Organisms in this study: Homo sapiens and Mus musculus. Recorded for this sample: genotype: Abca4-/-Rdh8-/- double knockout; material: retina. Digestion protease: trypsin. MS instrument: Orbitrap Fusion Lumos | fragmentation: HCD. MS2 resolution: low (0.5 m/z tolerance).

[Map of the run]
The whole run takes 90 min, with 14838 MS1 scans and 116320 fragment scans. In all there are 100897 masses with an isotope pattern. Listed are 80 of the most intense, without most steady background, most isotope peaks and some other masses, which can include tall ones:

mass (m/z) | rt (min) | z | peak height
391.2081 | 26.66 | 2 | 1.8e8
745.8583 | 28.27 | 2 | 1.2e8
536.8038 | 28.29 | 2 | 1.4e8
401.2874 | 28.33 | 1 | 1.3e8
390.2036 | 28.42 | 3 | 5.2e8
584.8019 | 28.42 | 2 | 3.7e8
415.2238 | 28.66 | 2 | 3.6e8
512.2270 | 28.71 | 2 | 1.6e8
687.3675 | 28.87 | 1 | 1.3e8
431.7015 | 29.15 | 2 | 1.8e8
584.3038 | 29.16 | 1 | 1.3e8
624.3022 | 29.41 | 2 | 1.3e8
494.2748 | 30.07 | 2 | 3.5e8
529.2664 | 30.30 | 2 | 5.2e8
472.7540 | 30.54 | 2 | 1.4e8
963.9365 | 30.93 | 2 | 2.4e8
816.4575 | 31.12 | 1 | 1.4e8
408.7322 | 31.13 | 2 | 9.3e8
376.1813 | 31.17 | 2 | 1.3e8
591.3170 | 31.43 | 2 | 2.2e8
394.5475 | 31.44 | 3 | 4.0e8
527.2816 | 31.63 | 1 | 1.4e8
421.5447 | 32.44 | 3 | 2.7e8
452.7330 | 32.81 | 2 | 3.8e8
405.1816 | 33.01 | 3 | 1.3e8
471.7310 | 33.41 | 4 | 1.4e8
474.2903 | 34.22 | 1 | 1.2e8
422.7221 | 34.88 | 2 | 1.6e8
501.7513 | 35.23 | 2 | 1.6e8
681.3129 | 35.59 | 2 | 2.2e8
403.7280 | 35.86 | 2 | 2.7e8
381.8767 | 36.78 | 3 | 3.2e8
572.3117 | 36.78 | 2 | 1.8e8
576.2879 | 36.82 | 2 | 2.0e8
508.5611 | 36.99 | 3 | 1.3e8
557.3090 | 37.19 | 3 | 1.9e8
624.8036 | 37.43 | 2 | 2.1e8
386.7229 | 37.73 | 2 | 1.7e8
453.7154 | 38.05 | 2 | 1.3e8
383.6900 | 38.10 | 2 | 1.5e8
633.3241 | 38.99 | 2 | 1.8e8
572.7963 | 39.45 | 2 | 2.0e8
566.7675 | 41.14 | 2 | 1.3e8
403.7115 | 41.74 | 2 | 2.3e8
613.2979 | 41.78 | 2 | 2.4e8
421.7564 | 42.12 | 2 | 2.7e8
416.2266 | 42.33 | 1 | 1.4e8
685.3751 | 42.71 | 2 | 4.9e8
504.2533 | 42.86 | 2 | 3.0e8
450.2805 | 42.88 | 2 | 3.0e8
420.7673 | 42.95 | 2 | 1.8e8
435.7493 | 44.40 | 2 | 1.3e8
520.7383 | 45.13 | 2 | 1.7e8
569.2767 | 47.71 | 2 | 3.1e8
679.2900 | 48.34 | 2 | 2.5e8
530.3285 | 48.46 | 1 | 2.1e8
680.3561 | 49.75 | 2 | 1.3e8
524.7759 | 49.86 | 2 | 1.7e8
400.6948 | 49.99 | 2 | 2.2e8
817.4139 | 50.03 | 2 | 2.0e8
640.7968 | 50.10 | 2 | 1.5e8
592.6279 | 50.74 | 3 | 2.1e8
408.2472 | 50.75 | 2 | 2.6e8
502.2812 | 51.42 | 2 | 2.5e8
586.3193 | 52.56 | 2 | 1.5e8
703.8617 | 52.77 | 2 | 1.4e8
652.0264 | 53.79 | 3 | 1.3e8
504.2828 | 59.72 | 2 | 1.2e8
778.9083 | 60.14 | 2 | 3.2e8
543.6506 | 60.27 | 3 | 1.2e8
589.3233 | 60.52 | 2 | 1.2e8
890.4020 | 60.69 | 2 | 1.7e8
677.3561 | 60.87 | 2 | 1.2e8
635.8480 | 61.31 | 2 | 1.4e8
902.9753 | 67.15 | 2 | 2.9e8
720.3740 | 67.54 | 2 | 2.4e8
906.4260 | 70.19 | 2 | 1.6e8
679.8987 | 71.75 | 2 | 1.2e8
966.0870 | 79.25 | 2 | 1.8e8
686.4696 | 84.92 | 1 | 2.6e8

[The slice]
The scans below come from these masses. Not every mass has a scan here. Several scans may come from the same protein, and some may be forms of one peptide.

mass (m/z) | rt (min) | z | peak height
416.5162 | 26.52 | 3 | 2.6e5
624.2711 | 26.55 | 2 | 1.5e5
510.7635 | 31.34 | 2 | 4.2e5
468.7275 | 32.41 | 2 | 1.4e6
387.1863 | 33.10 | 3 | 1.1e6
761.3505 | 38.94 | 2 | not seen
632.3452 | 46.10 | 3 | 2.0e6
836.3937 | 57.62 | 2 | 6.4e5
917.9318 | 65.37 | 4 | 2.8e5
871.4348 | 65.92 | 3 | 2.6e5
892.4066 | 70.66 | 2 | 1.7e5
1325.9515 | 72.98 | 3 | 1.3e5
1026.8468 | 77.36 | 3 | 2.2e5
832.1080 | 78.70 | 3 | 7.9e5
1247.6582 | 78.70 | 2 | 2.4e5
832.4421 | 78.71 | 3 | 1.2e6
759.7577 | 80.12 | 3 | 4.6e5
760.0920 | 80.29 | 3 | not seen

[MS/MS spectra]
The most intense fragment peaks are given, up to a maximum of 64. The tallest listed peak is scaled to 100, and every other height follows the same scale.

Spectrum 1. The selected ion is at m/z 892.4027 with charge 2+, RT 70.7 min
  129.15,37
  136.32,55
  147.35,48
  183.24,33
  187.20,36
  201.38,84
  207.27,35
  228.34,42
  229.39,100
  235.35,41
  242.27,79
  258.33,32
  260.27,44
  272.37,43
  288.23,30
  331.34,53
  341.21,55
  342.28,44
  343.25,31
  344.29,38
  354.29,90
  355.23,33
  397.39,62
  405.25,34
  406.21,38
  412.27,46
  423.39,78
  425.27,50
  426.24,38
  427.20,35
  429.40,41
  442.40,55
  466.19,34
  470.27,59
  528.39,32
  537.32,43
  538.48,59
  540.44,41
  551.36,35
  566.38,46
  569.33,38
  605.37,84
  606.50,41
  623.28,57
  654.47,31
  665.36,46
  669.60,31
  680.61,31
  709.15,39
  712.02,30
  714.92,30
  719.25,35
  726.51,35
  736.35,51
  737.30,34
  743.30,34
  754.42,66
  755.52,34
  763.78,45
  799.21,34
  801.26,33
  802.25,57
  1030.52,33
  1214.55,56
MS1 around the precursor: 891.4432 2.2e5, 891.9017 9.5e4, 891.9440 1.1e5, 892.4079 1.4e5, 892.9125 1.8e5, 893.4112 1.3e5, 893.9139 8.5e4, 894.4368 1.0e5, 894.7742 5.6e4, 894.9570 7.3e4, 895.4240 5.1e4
Assignments:
| m/z | ion |
|---|---|
| 147.35 | y1 |
| 423.39 | y3 |
| 669.60 | y5 |
| 1214.55 | y10 |
| 229.39 | b2 |
| 470.27 | b4 |
| 569.33 | b5 |
| 201.38 | a2 |
Suggested sequence: EVLQVGEMIDDMEM[Oxidation]K with an M+1 precursor - 70%; alternatively EVLQVGEMIDDM[Oxidation]EMK with an M+1 precursor - 15%; alternatively EVLQVGEM[Oxidation]IDDMEMK with an M+1 precursor - 10%
Same sequence; the site is what is uncertain.

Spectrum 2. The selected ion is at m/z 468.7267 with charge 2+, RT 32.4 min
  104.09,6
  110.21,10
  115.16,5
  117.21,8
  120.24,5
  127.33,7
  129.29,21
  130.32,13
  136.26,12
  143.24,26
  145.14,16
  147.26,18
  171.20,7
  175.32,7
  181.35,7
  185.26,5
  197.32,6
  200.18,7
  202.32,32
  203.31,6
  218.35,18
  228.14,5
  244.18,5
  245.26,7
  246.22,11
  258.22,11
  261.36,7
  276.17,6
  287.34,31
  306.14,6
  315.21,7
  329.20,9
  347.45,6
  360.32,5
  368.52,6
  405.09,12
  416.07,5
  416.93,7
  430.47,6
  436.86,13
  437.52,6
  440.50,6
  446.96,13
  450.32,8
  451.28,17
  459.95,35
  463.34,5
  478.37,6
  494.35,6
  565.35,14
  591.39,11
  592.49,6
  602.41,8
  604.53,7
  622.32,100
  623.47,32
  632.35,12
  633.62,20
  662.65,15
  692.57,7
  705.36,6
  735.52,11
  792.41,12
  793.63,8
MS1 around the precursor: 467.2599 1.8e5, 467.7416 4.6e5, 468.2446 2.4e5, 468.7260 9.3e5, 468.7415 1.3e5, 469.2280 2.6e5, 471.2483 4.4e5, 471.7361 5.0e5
Assignments:
| m/z | ion |
|---|---|
| 147.26 | y1 |
| 218.35 | y2 |
| 347.45 | y3 |
| 478.37 | y4 |
| 565.35 | y5 |
| 622.32 | y6 |
| 735.52 | y7 |
| 792.41 | y8 |
| 145.14 | b2 |
| 202.32 | b3 |
| 315.21 | b4 |
| 129.29 | y1-H2O |
| 200.18 | y2-H2O |
| 329.20 | y3-H2O |
| 117.21 | a2 |
| 287.34 | a4 |
| 459.95 | p-H2O 2+ |
| 104.09 | imm(M) |
| 623.47 | y6 isotope |
Suggested sequence: SGGIGSMEAK - 99%

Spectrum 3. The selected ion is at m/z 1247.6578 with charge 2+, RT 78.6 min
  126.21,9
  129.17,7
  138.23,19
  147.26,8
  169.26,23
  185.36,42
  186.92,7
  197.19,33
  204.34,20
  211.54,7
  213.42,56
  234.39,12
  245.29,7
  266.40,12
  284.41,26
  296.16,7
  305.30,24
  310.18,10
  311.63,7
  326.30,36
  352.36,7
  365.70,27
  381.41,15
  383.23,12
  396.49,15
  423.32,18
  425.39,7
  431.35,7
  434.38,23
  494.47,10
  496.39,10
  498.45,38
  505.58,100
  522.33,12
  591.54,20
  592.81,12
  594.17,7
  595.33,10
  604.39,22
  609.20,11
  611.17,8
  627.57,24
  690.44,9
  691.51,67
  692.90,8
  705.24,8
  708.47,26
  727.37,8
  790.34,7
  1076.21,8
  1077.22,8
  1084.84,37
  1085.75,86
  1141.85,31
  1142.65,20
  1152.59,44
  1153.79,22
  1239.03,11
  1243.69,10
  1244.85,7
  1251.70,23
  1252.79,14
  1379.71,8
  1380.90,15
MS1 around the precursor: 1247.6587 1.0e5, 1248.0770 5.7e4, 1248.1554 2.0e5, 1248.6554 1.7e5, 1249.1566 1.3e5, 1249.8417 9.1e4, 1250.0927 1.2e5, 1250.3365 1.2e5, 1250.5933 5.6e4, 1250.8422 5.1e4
Assignments:
| m/z | ion |
|---|---|
| 147.26 | y1 |
| 234.39 | y2 |
| 305.30 | y3 |
| 434.38 | y4 |
| 505.58 | y5 |
| 604.39 | y6 |
| 691.51 | y7 |
| 1152.59 | y11 |
| 1251.70 | y12 |
| 1379.71 | y13 |
| 1141.85 | y21 2+ |
| 213.42 | b2 |
| 326.30 | b3 |
| 423.32 | b4 |
| 522.33 | b5 |
| 708.47 | b7 |
| 1243.69 | b11 |
| 129.17 | y1-H2O |
| 591.54 | b6-H2O |
| 185.36 | a2 |
| 494.47 | a5 |
| 690.44 | b7-H2O or y13 2+ |
| 1239.03 | p-H2O 2+ |
| 1153.79 | y11 isotope |
| 1244.85 | b11 isotope |
| 1252.79 | y12 isotope |
Suggested sequence: VILPVSVDEYQVGQLYSVAEASK - 99%

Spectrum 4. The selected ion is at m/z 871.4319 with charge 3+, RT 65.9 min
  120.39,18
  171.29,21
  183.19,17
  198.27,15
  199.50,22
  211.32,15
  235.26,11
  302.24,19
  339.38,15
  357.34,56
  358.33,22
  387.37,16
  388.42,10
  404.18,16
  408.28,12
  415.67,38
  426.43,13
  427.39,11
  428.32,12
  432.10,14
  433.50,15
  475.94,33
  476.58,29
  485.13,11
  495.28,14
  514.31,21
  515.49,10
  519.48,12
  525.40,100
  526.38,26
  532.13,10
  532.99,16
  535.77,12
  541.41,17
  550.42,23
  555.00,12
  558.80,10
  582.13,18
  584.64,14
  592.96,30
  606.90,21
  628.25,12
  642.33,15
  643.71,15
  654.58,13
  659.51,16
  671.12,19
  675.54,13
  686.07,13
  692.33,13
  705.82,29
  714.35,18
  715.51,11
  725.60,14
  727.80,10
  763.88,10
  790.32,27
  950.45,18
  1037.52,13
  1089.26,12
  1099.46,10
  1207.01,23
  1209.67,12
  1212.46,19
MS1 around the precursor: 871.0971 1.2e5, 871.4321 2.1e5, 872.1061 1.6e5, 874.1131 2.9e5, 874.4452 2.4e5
Assignments:
| m/z | ion |
|---|---|
| 357.34 | y3 |
| 428.32 | y4 |
| 525.40 | y5 |
| 725.60 | y7 |
| 950.45 | y9 |
| 475.94 | y9 2+ |
| 1037.52 | y10 |
| 519.48 | y10 2+ |
| 592.96 | y11 2+ |
| 790.32 | b6 |
| 1099.46 | b9 |
| 550.42 | b9 2+ |
| 1212.46 | b10 |
| 606.90 | b10 2+ |
| 671.12 | b11 2+ |
| 714.35 | b12 2+ |
| 526.38 | y5 isotope |
Suggested sequence: MTEQHYPDPIQSFSPQSIPAPLK with an M+1 precursor - 85%; alternatively another sequence or form - 15%

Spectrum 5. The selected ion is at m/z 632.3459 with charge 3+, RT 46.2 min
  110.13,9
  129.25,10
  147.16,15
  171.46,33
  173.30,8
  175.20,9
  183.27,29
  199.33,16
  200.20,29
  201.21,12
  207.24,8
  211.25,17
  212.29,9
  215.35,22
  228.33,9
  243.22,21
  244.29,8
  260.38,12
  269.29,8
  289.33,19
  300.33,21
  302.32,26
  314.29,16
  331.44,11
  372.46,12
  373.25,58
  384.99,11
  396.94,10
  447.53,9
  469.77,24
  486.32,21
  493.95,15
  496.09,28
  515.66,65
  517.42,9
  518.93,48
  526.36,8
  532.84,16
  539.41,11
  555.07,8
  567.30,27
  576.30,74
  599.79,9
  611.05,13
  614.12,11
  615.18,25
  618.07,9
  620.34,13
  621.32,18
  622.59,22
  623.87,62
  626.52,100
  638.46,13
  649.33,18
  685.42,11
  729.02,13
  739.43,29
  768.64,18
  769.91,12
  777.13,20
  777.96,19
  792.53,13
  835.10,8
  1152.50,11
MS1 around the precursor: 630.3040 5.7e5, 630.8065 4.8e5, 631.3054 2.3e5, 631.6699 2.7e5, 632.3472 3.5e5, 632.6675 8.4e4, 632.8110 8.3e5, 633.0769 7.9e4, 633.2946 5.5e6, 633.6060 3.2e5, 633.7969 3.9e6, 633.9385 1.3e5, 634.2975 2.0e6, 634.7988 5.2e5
Assignments:
| m/z | ion |
|---|---|
| 147.16 | y1 |
| 300.33 | b3 |
| 486.32 | b5 |
| 129.25 | y1-H2O |
| 260.38 | y4 2+ or y2-H2O |
| 110.13 | imm(H) |
Suggested sequence: AEVEGKDLPEHAVLKMK with an M+1 precursor - 60%; alternatively another sequence or form - 40%

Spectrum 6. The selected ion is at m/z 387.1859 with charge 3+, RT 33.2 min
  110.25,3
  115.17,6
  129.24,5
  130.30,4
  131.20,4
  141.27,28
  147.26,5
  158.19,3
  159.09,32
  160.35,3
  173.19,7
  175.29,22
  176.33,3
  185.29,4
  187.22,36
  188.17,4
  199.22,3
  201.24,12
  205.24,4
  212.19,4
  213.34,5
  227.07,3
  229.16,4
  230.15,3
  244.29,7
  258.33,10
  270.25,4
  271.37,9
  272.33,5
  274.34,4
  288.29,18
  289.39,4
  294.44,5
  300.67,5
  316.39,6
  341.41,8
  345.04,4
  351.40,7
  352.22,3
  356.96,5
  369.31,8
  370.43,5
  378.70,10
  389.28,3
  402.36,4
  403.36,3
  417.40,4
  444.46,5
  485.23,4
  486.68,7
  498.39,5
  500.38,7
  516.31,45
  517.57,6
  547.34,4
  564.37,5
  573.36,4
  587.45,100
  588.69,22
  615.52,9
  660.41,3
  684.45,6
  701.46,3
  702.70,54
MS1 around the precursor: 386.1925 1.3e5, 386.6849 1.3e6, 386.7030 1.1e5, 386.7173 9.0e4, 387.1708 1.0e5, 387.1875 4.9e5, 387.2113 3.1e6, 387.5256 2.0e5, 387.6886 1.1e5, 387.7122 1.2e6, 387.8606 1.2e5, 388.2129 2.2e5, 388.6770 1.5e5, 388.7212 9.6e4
Assignments:
| m/z | ion |
|---|---|
| 175.29 | y1 |
| 402.36 | y3 |
| 587.45 | y6 |
| 187.22 | b2 |
| 516.31 | b5 |
| 573.36 | b6 |
| 701.46 | b8 |
| 159.09 | a2 |
| 288.29 | a3 |
Suggested sequence: GQ[Deamidated]EEAGAGGRAR - 45%; alternatively another sequence or form - 55%

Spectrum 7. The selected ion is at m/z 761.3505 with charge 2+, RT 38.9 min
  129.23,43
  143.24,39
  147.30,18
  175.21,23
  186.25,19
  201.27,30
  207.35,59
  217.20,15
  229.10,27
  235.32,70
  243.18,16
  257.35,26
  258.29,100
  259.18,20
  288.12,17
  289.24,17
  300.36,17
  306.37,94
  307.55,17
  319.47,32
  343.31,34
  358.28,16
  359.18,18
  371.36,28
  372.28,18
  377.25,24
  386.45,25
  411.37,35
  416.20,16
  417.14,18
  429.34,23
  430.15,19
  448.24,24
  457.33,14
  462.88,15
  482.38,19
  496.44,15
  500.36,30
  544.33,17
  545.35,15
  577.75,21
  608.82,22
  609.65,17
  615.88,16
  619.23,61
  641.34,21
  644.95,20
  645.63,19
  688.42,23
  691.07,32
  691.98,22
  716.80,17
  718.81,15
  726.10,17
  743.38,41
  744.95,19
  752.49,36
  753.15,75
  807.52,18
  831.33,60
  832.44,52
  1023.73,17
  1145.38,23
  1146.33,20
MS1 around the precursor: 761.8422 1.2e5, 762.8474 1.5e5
Assignments:
| m/z | ion |
|---|---|
| 175.21 | y1 |
| 319.47 | y3 |
| 619.23 | y7 |
| 831.33 | y9 |
| 1145.38 | y12 |
| 608.82 | y13 2+ |
| 235.32 | b2 |
| 306.37 | b3 |
| 377.25 | b4 |
| 217.20 | b2-H2O |
| 288.12 | b3-H2O |
| 359.18 | b4-H2O |
| 544.33 | b6-H2O |
| 207.35 | a2 |
| 416.20 | b5-H2O or y9 2+ |
| 752.49 | p-H2O 2+ |
| 1146.33 | y12 isotope |
Suggested sequence: SFAAGQEPDASAASGR - 99%

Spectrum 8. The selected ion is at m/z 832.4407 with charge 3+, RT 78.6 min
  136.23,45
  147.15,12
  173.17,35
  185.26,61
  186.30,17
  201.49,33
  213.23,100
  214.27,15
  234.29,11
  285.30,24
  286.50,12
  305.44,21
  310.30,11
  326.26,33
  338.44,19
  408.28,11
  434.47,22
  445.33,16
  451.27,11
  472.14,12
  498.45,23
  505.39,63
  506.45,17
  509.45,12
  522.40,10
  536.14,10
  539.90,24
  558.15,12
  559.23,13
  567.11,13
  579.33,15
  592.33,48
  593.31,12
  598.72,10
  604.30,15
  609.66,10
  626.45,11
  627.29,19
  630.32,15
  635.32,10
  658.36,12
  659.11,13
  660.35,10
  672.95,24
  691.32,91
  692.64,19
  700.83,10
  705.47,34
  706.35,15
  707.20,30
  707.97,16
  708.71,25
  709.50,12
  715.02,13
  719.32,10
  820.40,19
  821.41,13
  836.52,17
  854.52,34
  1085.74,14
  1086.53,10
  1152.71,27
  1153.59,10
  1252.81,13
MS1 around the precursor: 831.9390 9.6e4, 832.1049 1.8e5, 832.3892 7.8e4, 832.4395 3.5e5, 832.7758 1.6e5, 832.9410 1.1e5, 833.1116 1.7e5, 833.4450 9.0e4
Assignments:
| m/z | ion |
|---|---|
| 147.15 | y1 |
| 234.29 | y2 |
| 305.44 | y3 |
| 434.47 | y4 |
| 505.39 | y5 |
| 604.30 | y6 |
| 691.32 | y7 |
| 854.52 | y8 |
| 1152.71 | y11 |
| 626.45 | y12 2+ |
| 213.23 | b2 |
| 326.26 | b3 |
| 522.40 | b5 |
| 609.66 | b6 |
| 708.71 | b7 |
| 700.83 | b13 2+ |
| 185.26 | a2 |
| 836.52 | y15 2+ or y8-H2O |
| 136.23 | imm(Y) |
| 506.45 | y5 isotope |
| 1153.59 | y11 isotope |
Suggested sequence: VILPVSVDEYQVGQLYSVAEASK with an M+1 precursor - 75%; alternatively VILPVSVDEYQ[Deamidated]VGQLYSVAEASK - 10%; alternatively another sequence or form - 15%

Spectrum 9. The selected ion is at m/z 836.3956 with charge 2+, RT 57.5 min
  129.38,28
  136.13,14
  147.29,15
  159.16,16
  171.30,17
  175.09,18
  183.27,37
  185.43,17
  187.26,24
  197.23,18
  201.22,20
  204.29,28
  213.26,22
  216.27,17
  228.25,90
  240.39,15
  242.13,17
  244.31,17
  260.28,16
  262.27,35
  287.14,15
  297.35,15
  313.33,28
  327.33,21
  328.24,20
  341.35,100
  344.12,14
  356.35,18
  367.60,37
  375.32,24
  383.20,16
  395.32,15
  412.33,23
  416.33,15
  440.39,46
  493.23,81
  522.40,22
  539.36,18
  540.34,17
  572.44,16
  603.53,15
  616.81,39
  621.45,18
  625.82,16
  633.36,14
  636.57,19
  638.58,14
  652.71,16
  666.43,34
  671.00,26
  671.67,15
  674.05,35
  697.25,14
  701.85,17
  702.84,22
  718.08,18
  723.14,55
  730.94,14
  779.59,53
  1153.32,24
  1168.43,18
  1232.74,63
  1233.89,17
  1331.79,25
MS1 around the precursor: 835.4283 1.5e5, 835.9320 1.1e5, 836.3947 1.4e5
Assignments:
| m/z | ion |
|---|---|
| 175.09 | y1 |
| 262.27 | y2 |
| 375.32 | y3 |
| 522.40 | y4 |
| 636.57 | y5 |
| 1232.74 | y10 |
| 616.81 | y10 2+ |
| 1331.79 | y11 |
| 666.43 | y11 2+ |
| 723.14 | y12 2+ |
| 228.25 | b3 |
| 341.35 | b4 |
| 440.39 | b5 |
| 244.31 | y2-H2O |
| 313.33 | a4 |
| 412.33 | a5 |
| 572.44 | a6 |
| 1233.89 | y10 isotope |
Suggested sequence: GAVLVC[Carbamidomethyl]DM[Oxidation]SSNFLSR - 99%

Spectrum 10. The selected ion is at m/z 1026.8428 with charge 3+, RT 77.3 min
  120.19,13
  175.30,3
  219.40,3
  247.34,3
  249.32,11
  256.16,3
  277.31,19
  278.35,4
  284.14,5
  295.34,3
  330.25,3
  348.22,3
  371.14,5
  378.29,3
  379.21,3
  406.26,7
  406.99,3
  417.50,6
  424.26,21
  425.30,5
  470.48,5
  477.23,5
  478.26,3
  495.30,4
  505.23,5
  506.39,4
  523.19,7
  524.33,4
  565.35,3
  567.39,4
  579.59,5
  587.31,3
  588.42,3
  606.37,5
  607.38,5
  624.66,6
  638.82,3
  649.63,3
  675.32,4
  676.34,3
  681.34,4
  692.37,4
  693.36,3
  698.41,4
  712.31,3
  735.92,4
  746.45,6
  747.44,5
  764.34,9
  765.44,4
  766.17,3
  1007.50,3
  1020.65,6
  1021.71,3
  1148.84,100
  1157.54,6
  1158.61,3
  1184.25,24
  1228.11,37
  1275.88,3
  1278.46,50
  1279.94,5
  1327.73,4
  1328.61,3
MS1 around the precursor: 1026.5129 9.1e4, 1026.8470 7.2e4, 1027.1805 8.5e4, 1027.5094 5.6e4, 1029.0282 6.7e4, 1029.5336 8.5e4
Assignments:
| m/z | ion |
|---|---|
| 567.39 | y5 |
| 1157.54 | y21 2+ |
| 1327.73 | y24 2+ |
| 1228.11 | b22 2+ |
| 1148.84 | y21-H2O 2+ |
Suggested sequence: HASERPSAAEAIKVC[Carbamidomethyl]SSYLLQRGMDSSK - 55%; alternatively EM[Oxidation]TEVYAGMIIHFTYEGKQSIRVTMK - 5%; alternatively another sequence or form - 40%
The evidence is split between these peptides.

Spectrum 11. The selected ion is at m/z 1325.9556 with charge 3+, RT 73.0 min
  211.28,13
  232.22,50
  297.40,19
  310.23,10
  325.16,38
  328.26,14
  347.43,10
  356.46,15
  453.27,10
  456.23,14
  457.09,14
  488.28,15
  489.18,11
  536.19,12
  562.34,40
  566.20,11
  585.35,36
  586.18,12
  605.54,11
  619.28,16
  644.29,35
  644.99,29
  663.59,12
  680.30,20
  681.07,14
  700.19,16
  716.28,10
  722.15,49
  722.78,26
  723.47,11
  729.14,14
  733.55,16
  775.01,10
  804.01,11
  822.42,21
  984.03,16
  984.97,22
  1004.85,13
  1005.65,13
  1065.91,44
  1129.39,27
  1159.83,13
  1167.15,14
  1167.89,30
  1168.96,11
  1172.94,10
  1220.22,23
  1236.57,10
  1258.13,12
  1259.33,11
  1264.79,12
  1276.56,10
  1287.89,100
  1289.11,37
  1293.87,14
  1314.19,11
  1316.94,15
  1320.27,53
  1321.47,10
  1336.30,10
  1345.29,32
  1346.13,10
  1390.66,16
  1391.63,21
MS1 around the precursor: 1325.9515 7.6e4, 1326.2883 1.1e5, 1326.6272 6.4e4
Assignments:
| m/z | ion |
|---|---|
| 232.22 | y2 |
| 347.43 | y3 |
| 562.34 | y5 |
| 722.15 | y6 |
| 1287.89 | y13 |
| 644.29 | y13 2+ |
| 822.42 | y17 2+ |
| 1065.91 | y21 2+ |
| 1293.87 | y25 2+ |
| 1276.56 | b12 |
| 1390.66 | b13 |
| 1167.15 | b21 2+ |
| 1345.29 | b25 2+ |
| 1336.30 | b25-H2O 2+ |
| 1320.27 | p-H2O 3+ |
Suggested sequence: GLVPLHWADDDGNPTEQYPLNPN[Deamidated]GSPGGIAGIC[Carbamidomethyl]SQDGR - 45%; alternatively GLVPLHWADDDGNPTEQYPLNPNGSPGGIAGIC[Carbamidomethyl]SQDGR with an M+1 precursor - 40%; alternatively another sequence or form - 15%

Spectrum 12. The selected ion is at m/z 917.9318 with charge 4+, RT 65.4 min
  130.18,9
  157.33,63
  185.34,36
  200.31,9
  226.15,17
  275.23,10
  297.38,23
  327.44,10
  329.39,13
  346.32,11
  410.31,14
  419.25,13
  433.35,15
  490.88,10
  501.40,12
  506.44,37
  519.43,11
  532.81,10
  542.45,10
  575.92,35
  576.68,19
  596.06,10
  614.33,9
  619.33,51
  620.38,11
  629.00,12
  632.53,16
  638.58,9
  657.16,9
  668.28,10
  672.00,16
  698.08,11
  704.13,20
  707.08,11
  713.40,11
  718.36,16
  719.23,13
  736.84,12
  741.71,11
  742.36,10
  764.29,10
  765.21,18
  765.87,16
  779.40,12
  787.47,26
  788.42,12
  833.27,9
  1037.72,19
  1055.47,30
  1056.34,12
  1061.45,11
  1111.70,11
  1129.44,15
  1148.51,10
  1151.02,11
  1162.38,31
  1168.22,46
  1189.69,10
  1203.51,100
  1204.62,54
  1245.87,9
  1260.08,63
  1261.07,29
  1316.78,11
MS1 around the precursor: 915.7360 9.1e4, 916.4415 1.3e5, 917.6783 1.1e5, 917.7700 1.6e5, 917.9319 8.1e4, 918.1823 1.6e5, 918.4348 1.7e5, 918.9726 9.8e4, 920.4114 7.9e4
Assignments:
| m/z | ion |
|---|---|
| 346.32 | y3 |
| 506.44 | y4 |
| 619.33 | y5 |
| 718.36 | y6 |
| 490.88 | y8 2+ |
| 1037.72 | y9 |
| 519.43 | y9 2+ |
| 575.92 | y10 2+ |
| 632.53 | y11 2+ |
| 668.28 | y12 2+ |
| 1162.38 | y30 3+ |
| 185.34 | b2 |
| 672.00 | b12 2+ |
| 1168.22 | b20 2+ |
| 779.40 | b20 3+ |
| 1203.51 | b21 2+ |
| 1260.08 | b22 2+ |
| 130.18 | y1-NH3 |
| 329.39 | y3-NH3 |
| 1245.87 | y11-H2O |
| 157.33 | a2 |
| 200.31 | y2-H2O or b4 2+ |
| 1055.47 | b18 2+ or b28 3+ |
| 1316.78 | b23 2+ or y12-H2O |
| 620.38 | y5 isotope |
Suggested sequence: AIVDC[Carbamidomethyl]GFEHPSEVQ[Deamidated]HEC[Carbamidomethyl]IPQAILGM[Oxidation]DVLC[Carbamidomethyl]QAK - 55%; alternatively AIVDC[Carbamidomethyl]GFEHPSEVQHEC[Carbamidomethyl]IPQ[Deamidated]AILGM[Oxidation]DVLC[Carbamidomethyl]QAK - 10%; alternatively AIVDC[Carbamidomethyl]GFEHPSEVQHEC[Carbamidomethyl]IPQAILGM[Oxidation]DVLC[Carbamidomethyl]QAK with an M+1 precursor - 10%; alternatively another sequence or form - 25%

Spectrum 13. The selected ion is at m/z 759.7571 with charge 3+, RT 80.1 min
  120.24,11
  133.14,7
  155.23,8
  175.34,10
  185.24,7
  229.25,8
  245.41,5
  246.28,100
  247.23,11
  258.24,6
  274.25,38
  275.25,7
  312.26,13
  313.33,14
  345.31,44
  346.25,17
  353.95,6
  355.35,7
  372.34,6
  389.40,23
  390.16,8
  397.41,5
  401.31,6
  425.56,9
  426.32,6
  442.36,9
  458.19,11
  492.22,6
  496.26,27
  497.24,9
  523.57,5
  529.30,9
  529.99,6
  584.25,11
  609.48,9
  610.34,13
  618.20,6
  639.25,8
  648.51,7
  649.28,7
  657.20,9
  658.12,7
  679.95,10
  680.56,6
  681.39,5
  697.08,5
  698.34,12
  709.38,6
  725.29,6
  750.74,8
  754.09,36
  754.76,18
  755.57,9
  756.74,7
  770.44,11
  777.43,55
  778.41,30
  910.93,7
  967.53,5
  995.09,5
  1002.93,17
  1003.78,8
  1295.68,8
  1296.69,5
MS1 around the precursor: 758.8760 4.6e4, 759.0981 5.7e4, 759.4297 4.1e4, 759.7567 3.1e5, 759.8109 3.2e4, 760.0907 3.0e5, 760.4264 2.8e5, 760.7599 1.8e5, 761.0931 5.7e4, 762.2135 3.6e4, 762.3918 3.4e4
Assignments:
| m/z | ion |
|---|---|
| 175.34 | y1 |
| 312.26 | y2 |
| 425.56 | y3 |
| 496.26 | y4 |
| 609.48 | y5 |
| 680.56 | y6 |
| 777.43 | y7 |
| 389.40 | y7 2+ |
| 584.25 | y10 2+ |
| 1295.68 | y11 |
| 648.51 | y11 2+ |
| 698.34 | y12 2+ |
| 754.76 | y13 2+ |
| 1002.93 | y18 2+ |
| 274.25 | b2 |
| 345.31 | b3 |
| 458.19 | b4 |
| 529.30 | b5 |
| 657.20 | b6 |
| 770.44 | b7 |
| 442.36 | b8 2+ |
| 750.74 | b13 2+ |
| 133.14 | a1 |
| 246.28 | a2 |
| 754.09 | p-H2O 3+ |
| 120.24 | imm(F) |
| 497.24 | y4 isotope |
| 778.41 | y7 isotope |
| 1296.69 | y11 isotope |
Suggested sequence: C[Carbamidomethyl]IALAQLLVEQNFPAIAIHR - 99%

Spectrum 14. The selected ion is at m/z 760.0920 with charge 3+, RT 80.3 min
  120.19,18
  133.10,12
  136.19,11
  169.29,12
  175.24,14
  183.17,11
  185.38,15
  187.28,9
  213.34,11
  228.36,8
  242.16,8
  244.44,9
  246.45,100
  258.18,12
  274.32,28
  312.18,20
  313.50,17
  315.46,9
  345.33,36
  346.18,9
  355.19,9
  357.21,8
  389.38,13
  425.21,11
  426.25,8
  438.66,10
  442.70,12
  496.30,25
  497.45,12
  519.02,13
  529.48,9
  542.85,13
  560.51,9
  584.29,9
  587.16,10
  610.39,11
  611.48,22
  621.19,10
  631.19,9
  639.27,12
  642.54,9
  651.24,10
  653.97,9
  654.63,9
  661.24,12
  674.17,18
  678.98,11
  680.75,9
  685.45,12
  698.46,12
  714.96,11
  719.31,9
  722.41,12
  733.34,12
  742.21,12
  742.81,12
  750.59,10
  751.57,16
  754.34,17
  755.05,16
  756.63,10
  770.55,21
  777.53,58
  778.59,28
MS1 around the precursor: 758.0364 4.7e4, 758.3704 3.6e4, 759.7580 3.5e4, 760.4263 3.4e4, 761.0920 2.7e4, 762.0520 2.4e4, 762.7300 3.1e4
Assignments:
| m/z | ion |
|---|---|
| 175.24 | y1 |
| 312.18 | y2 |
| 425.21 | y3 |
| 496.30 | y4 |
| 777.53 | y7 |
| 274.32 | b2 |
| 345.33 | b3 |
| 529.48 | b5 |
| 770.55 | b7 |
| 133.10 | a1 |
| 246.45 | a2 |
| 120.19 | imm(F) |
| 778.59 | y7 isotope |
Suggested sequence: C[Carbamidomethyl]IALAQLLVEQNFPAIAIHR with an M+1 precursor - 80%; alternatively another sequence or form - 20%

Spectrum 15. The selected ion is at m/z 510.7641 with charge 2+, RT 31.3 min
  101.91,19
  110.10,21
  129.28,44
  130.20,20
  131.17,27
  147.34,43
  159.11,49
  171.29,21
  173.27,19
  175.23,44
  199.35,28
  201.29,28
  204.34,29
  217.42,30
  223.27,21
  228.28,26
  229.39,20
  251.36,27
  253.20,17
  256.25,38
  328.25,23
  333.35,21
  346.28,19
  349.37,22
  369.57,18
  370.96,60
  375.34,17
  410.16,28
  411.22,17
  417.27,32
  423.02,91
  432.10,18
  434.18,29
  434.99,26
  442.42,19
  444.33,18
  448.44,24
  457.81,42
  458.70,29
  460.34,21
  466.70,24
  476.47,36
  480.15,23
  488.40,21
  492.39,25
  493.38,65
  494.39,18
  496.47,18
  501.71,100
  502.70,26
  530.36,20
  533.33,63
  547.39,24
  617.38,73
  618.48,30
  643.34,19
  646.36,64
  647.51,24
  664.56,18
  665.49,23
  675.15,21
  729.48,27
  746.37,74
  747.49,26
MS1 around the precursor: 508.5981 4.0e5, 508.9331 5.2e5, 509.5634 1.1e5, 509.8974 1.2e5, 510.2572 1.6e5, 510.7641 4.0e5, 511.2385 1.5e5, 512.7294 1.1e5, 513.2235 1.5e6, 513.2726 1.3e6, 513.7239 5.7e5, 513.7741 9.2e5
Assignments:
| m/z | ion |
|---|---|
| 147.34 | y1 |
| 204.34 | y2 |
| 333.35 | y3 |
| 434.18 | y4 |
| 533.33 | y5 |
| 646.36 | y6 |
| 159.11 | b2 |
| 375.34 | b4 |
| 488.40 | b5 |
| 129.28 | y1-H2O |
| 228.28 | b3-H2O |
| 131.17 | a2 |
| 501.71 | p-H2O 2+ |
| 647.51 | y6 isotope |
Suggested sequence: ASSEIVTEGK - 99%

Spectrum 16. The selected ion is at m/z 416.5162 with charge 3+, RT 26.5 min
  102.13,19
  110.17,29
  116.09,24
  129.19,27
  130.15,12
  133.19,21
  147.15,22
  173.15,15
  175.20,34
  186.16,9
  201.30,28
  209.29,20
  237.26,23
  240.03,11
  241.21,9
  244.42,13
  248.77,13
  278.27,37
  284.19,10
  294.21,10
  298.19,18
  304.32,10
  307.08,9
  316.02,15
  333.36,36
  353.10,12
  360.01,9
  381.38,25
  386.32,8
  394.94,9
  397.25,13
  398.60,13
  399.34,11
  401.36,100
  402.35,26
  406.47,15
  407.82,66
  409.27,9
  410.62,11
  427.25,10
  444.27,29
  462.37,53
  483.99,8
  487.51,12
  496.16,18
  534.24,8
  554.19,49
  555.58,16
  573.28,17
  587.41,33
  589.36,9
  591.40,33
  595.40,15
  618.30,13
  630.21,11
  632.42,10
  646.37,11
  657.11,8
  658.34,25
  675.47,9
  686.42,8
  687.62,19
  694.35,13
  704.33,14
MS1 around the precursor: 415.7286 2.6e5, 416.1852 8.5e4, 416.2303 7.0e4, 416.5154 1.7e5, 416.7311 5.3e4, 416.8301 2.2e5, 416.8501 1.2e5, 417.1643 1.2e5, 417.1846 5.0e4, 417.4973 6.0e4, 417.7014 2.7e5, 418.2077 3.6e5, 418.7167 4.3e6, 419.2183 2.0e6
Assignments:
| m/z | ion |
|---|---|
| 175.20 | y1 |
| 304.32 | y2 |
| 401.36 | y3 |
| 618.30 | y5 |
| 496.16 | y8 2+ |
| 316.02 | b5 2+ |
| 402.35 | y3 isotope |
Suggested sequence: KENEEGC[Carbamidomethyl]PER - 99%

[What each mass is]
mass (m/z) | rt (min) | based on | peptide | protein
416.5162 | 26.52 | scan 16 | KENEEGC[Carbamidomethyl]PER | Htatsf1
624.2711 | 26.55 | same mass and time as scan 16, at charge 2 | KENEEGC[Carbamidomethyl]PER | Htatsf1
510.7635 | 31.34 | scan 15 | ASSEIVTEGK | Senp7
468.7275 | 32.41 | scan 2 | SGGIGSMEAK | Pfas
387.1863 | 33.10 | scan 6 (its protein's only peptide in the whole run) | GQ[Deamidated]EEAGAGGRAR (only a guess) | ACSS2, if the peptide is right (rests on one peptide)
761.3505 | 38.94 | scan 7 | SFAAGQEPDASAASGR | Senp7
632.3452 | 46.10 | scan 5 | AEVEGKDLPEHAVLKMK with an M+1 precursor (uncertain) | Hnrnpu, if the peptide is right
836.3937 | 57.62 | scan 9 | GAVLVC[Carbamidomethyl]DM[Oxidation]SSNFLSR | Psat1
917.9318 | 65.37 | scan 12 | AIVDC[Carbamidomethyl]GFEHPSEVQ[Deamidated]HEC[Carbamidomethyl]IPQAILGM[Oxidation]DVLC[Carbamidomethyl]QAK (uncertain) | Ddx39b (or a close relative), if the peptide is right
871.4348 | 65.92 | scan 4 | MTEQHYPDPIQSFSPQSIPAPLK with an M+1 precursor | Pfas
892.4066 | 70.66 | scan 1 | EVLQVGEMIDDMEM[Oxidation]K with an M+1 precursor (site uncertain) | Rgs9bp
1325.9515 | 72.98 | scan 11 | GLVPLHWADDDGNPTEQYPLNPN[Deamidated]GSPGGIAGIC[Carbamidomethyl]SQDGR (modification uncertain) | Pfas
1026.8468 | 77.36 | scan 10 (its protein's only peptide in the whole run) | HASERPSAAEAIKVC[Carbamidomethyl]SSYLLQRGMDSSK (uncertain) | Kndc1, if the peptide is right (rests on one peptide)
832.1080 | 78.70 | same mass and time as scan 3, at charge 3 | VILPVSVDEYQVGQLYSVAEASK | Pitpna
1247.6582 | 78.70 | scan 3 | VILPVSVDEYQVGQLYSVAEASK | Pitpna
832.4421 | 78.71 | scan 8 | VILPVSVDEYQVGQLYSVAEASK with an M+1 precursor (modification uncertain) | Pitpna
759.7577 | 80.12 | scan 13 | C[Carbamidomethyl]IALAQLLVEQNFPAIAIHR | Ddx39b
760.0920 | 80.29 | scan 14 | C[Carbamidomethyl]IALAQLLVEQNFPAIAIHR with an M+1 precursor (uncertain) | Ddx39b, if the peptide is right

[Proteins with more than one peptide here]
- Scans 2, 4 and 11: 3 peptides of Phosphoribosylformylglycinamidine synthase (Pfas, Q5SUR0). These scans cover residues 149-171, 427-436 and 1252-1289 of its 1337 residues.
- Scans 7 and 15: 2 peptides of Sentrin-specific protease 7 (Senp7, Q8BUH8). These scans cover residues 11-20 and 363-378 of its 1037 residues.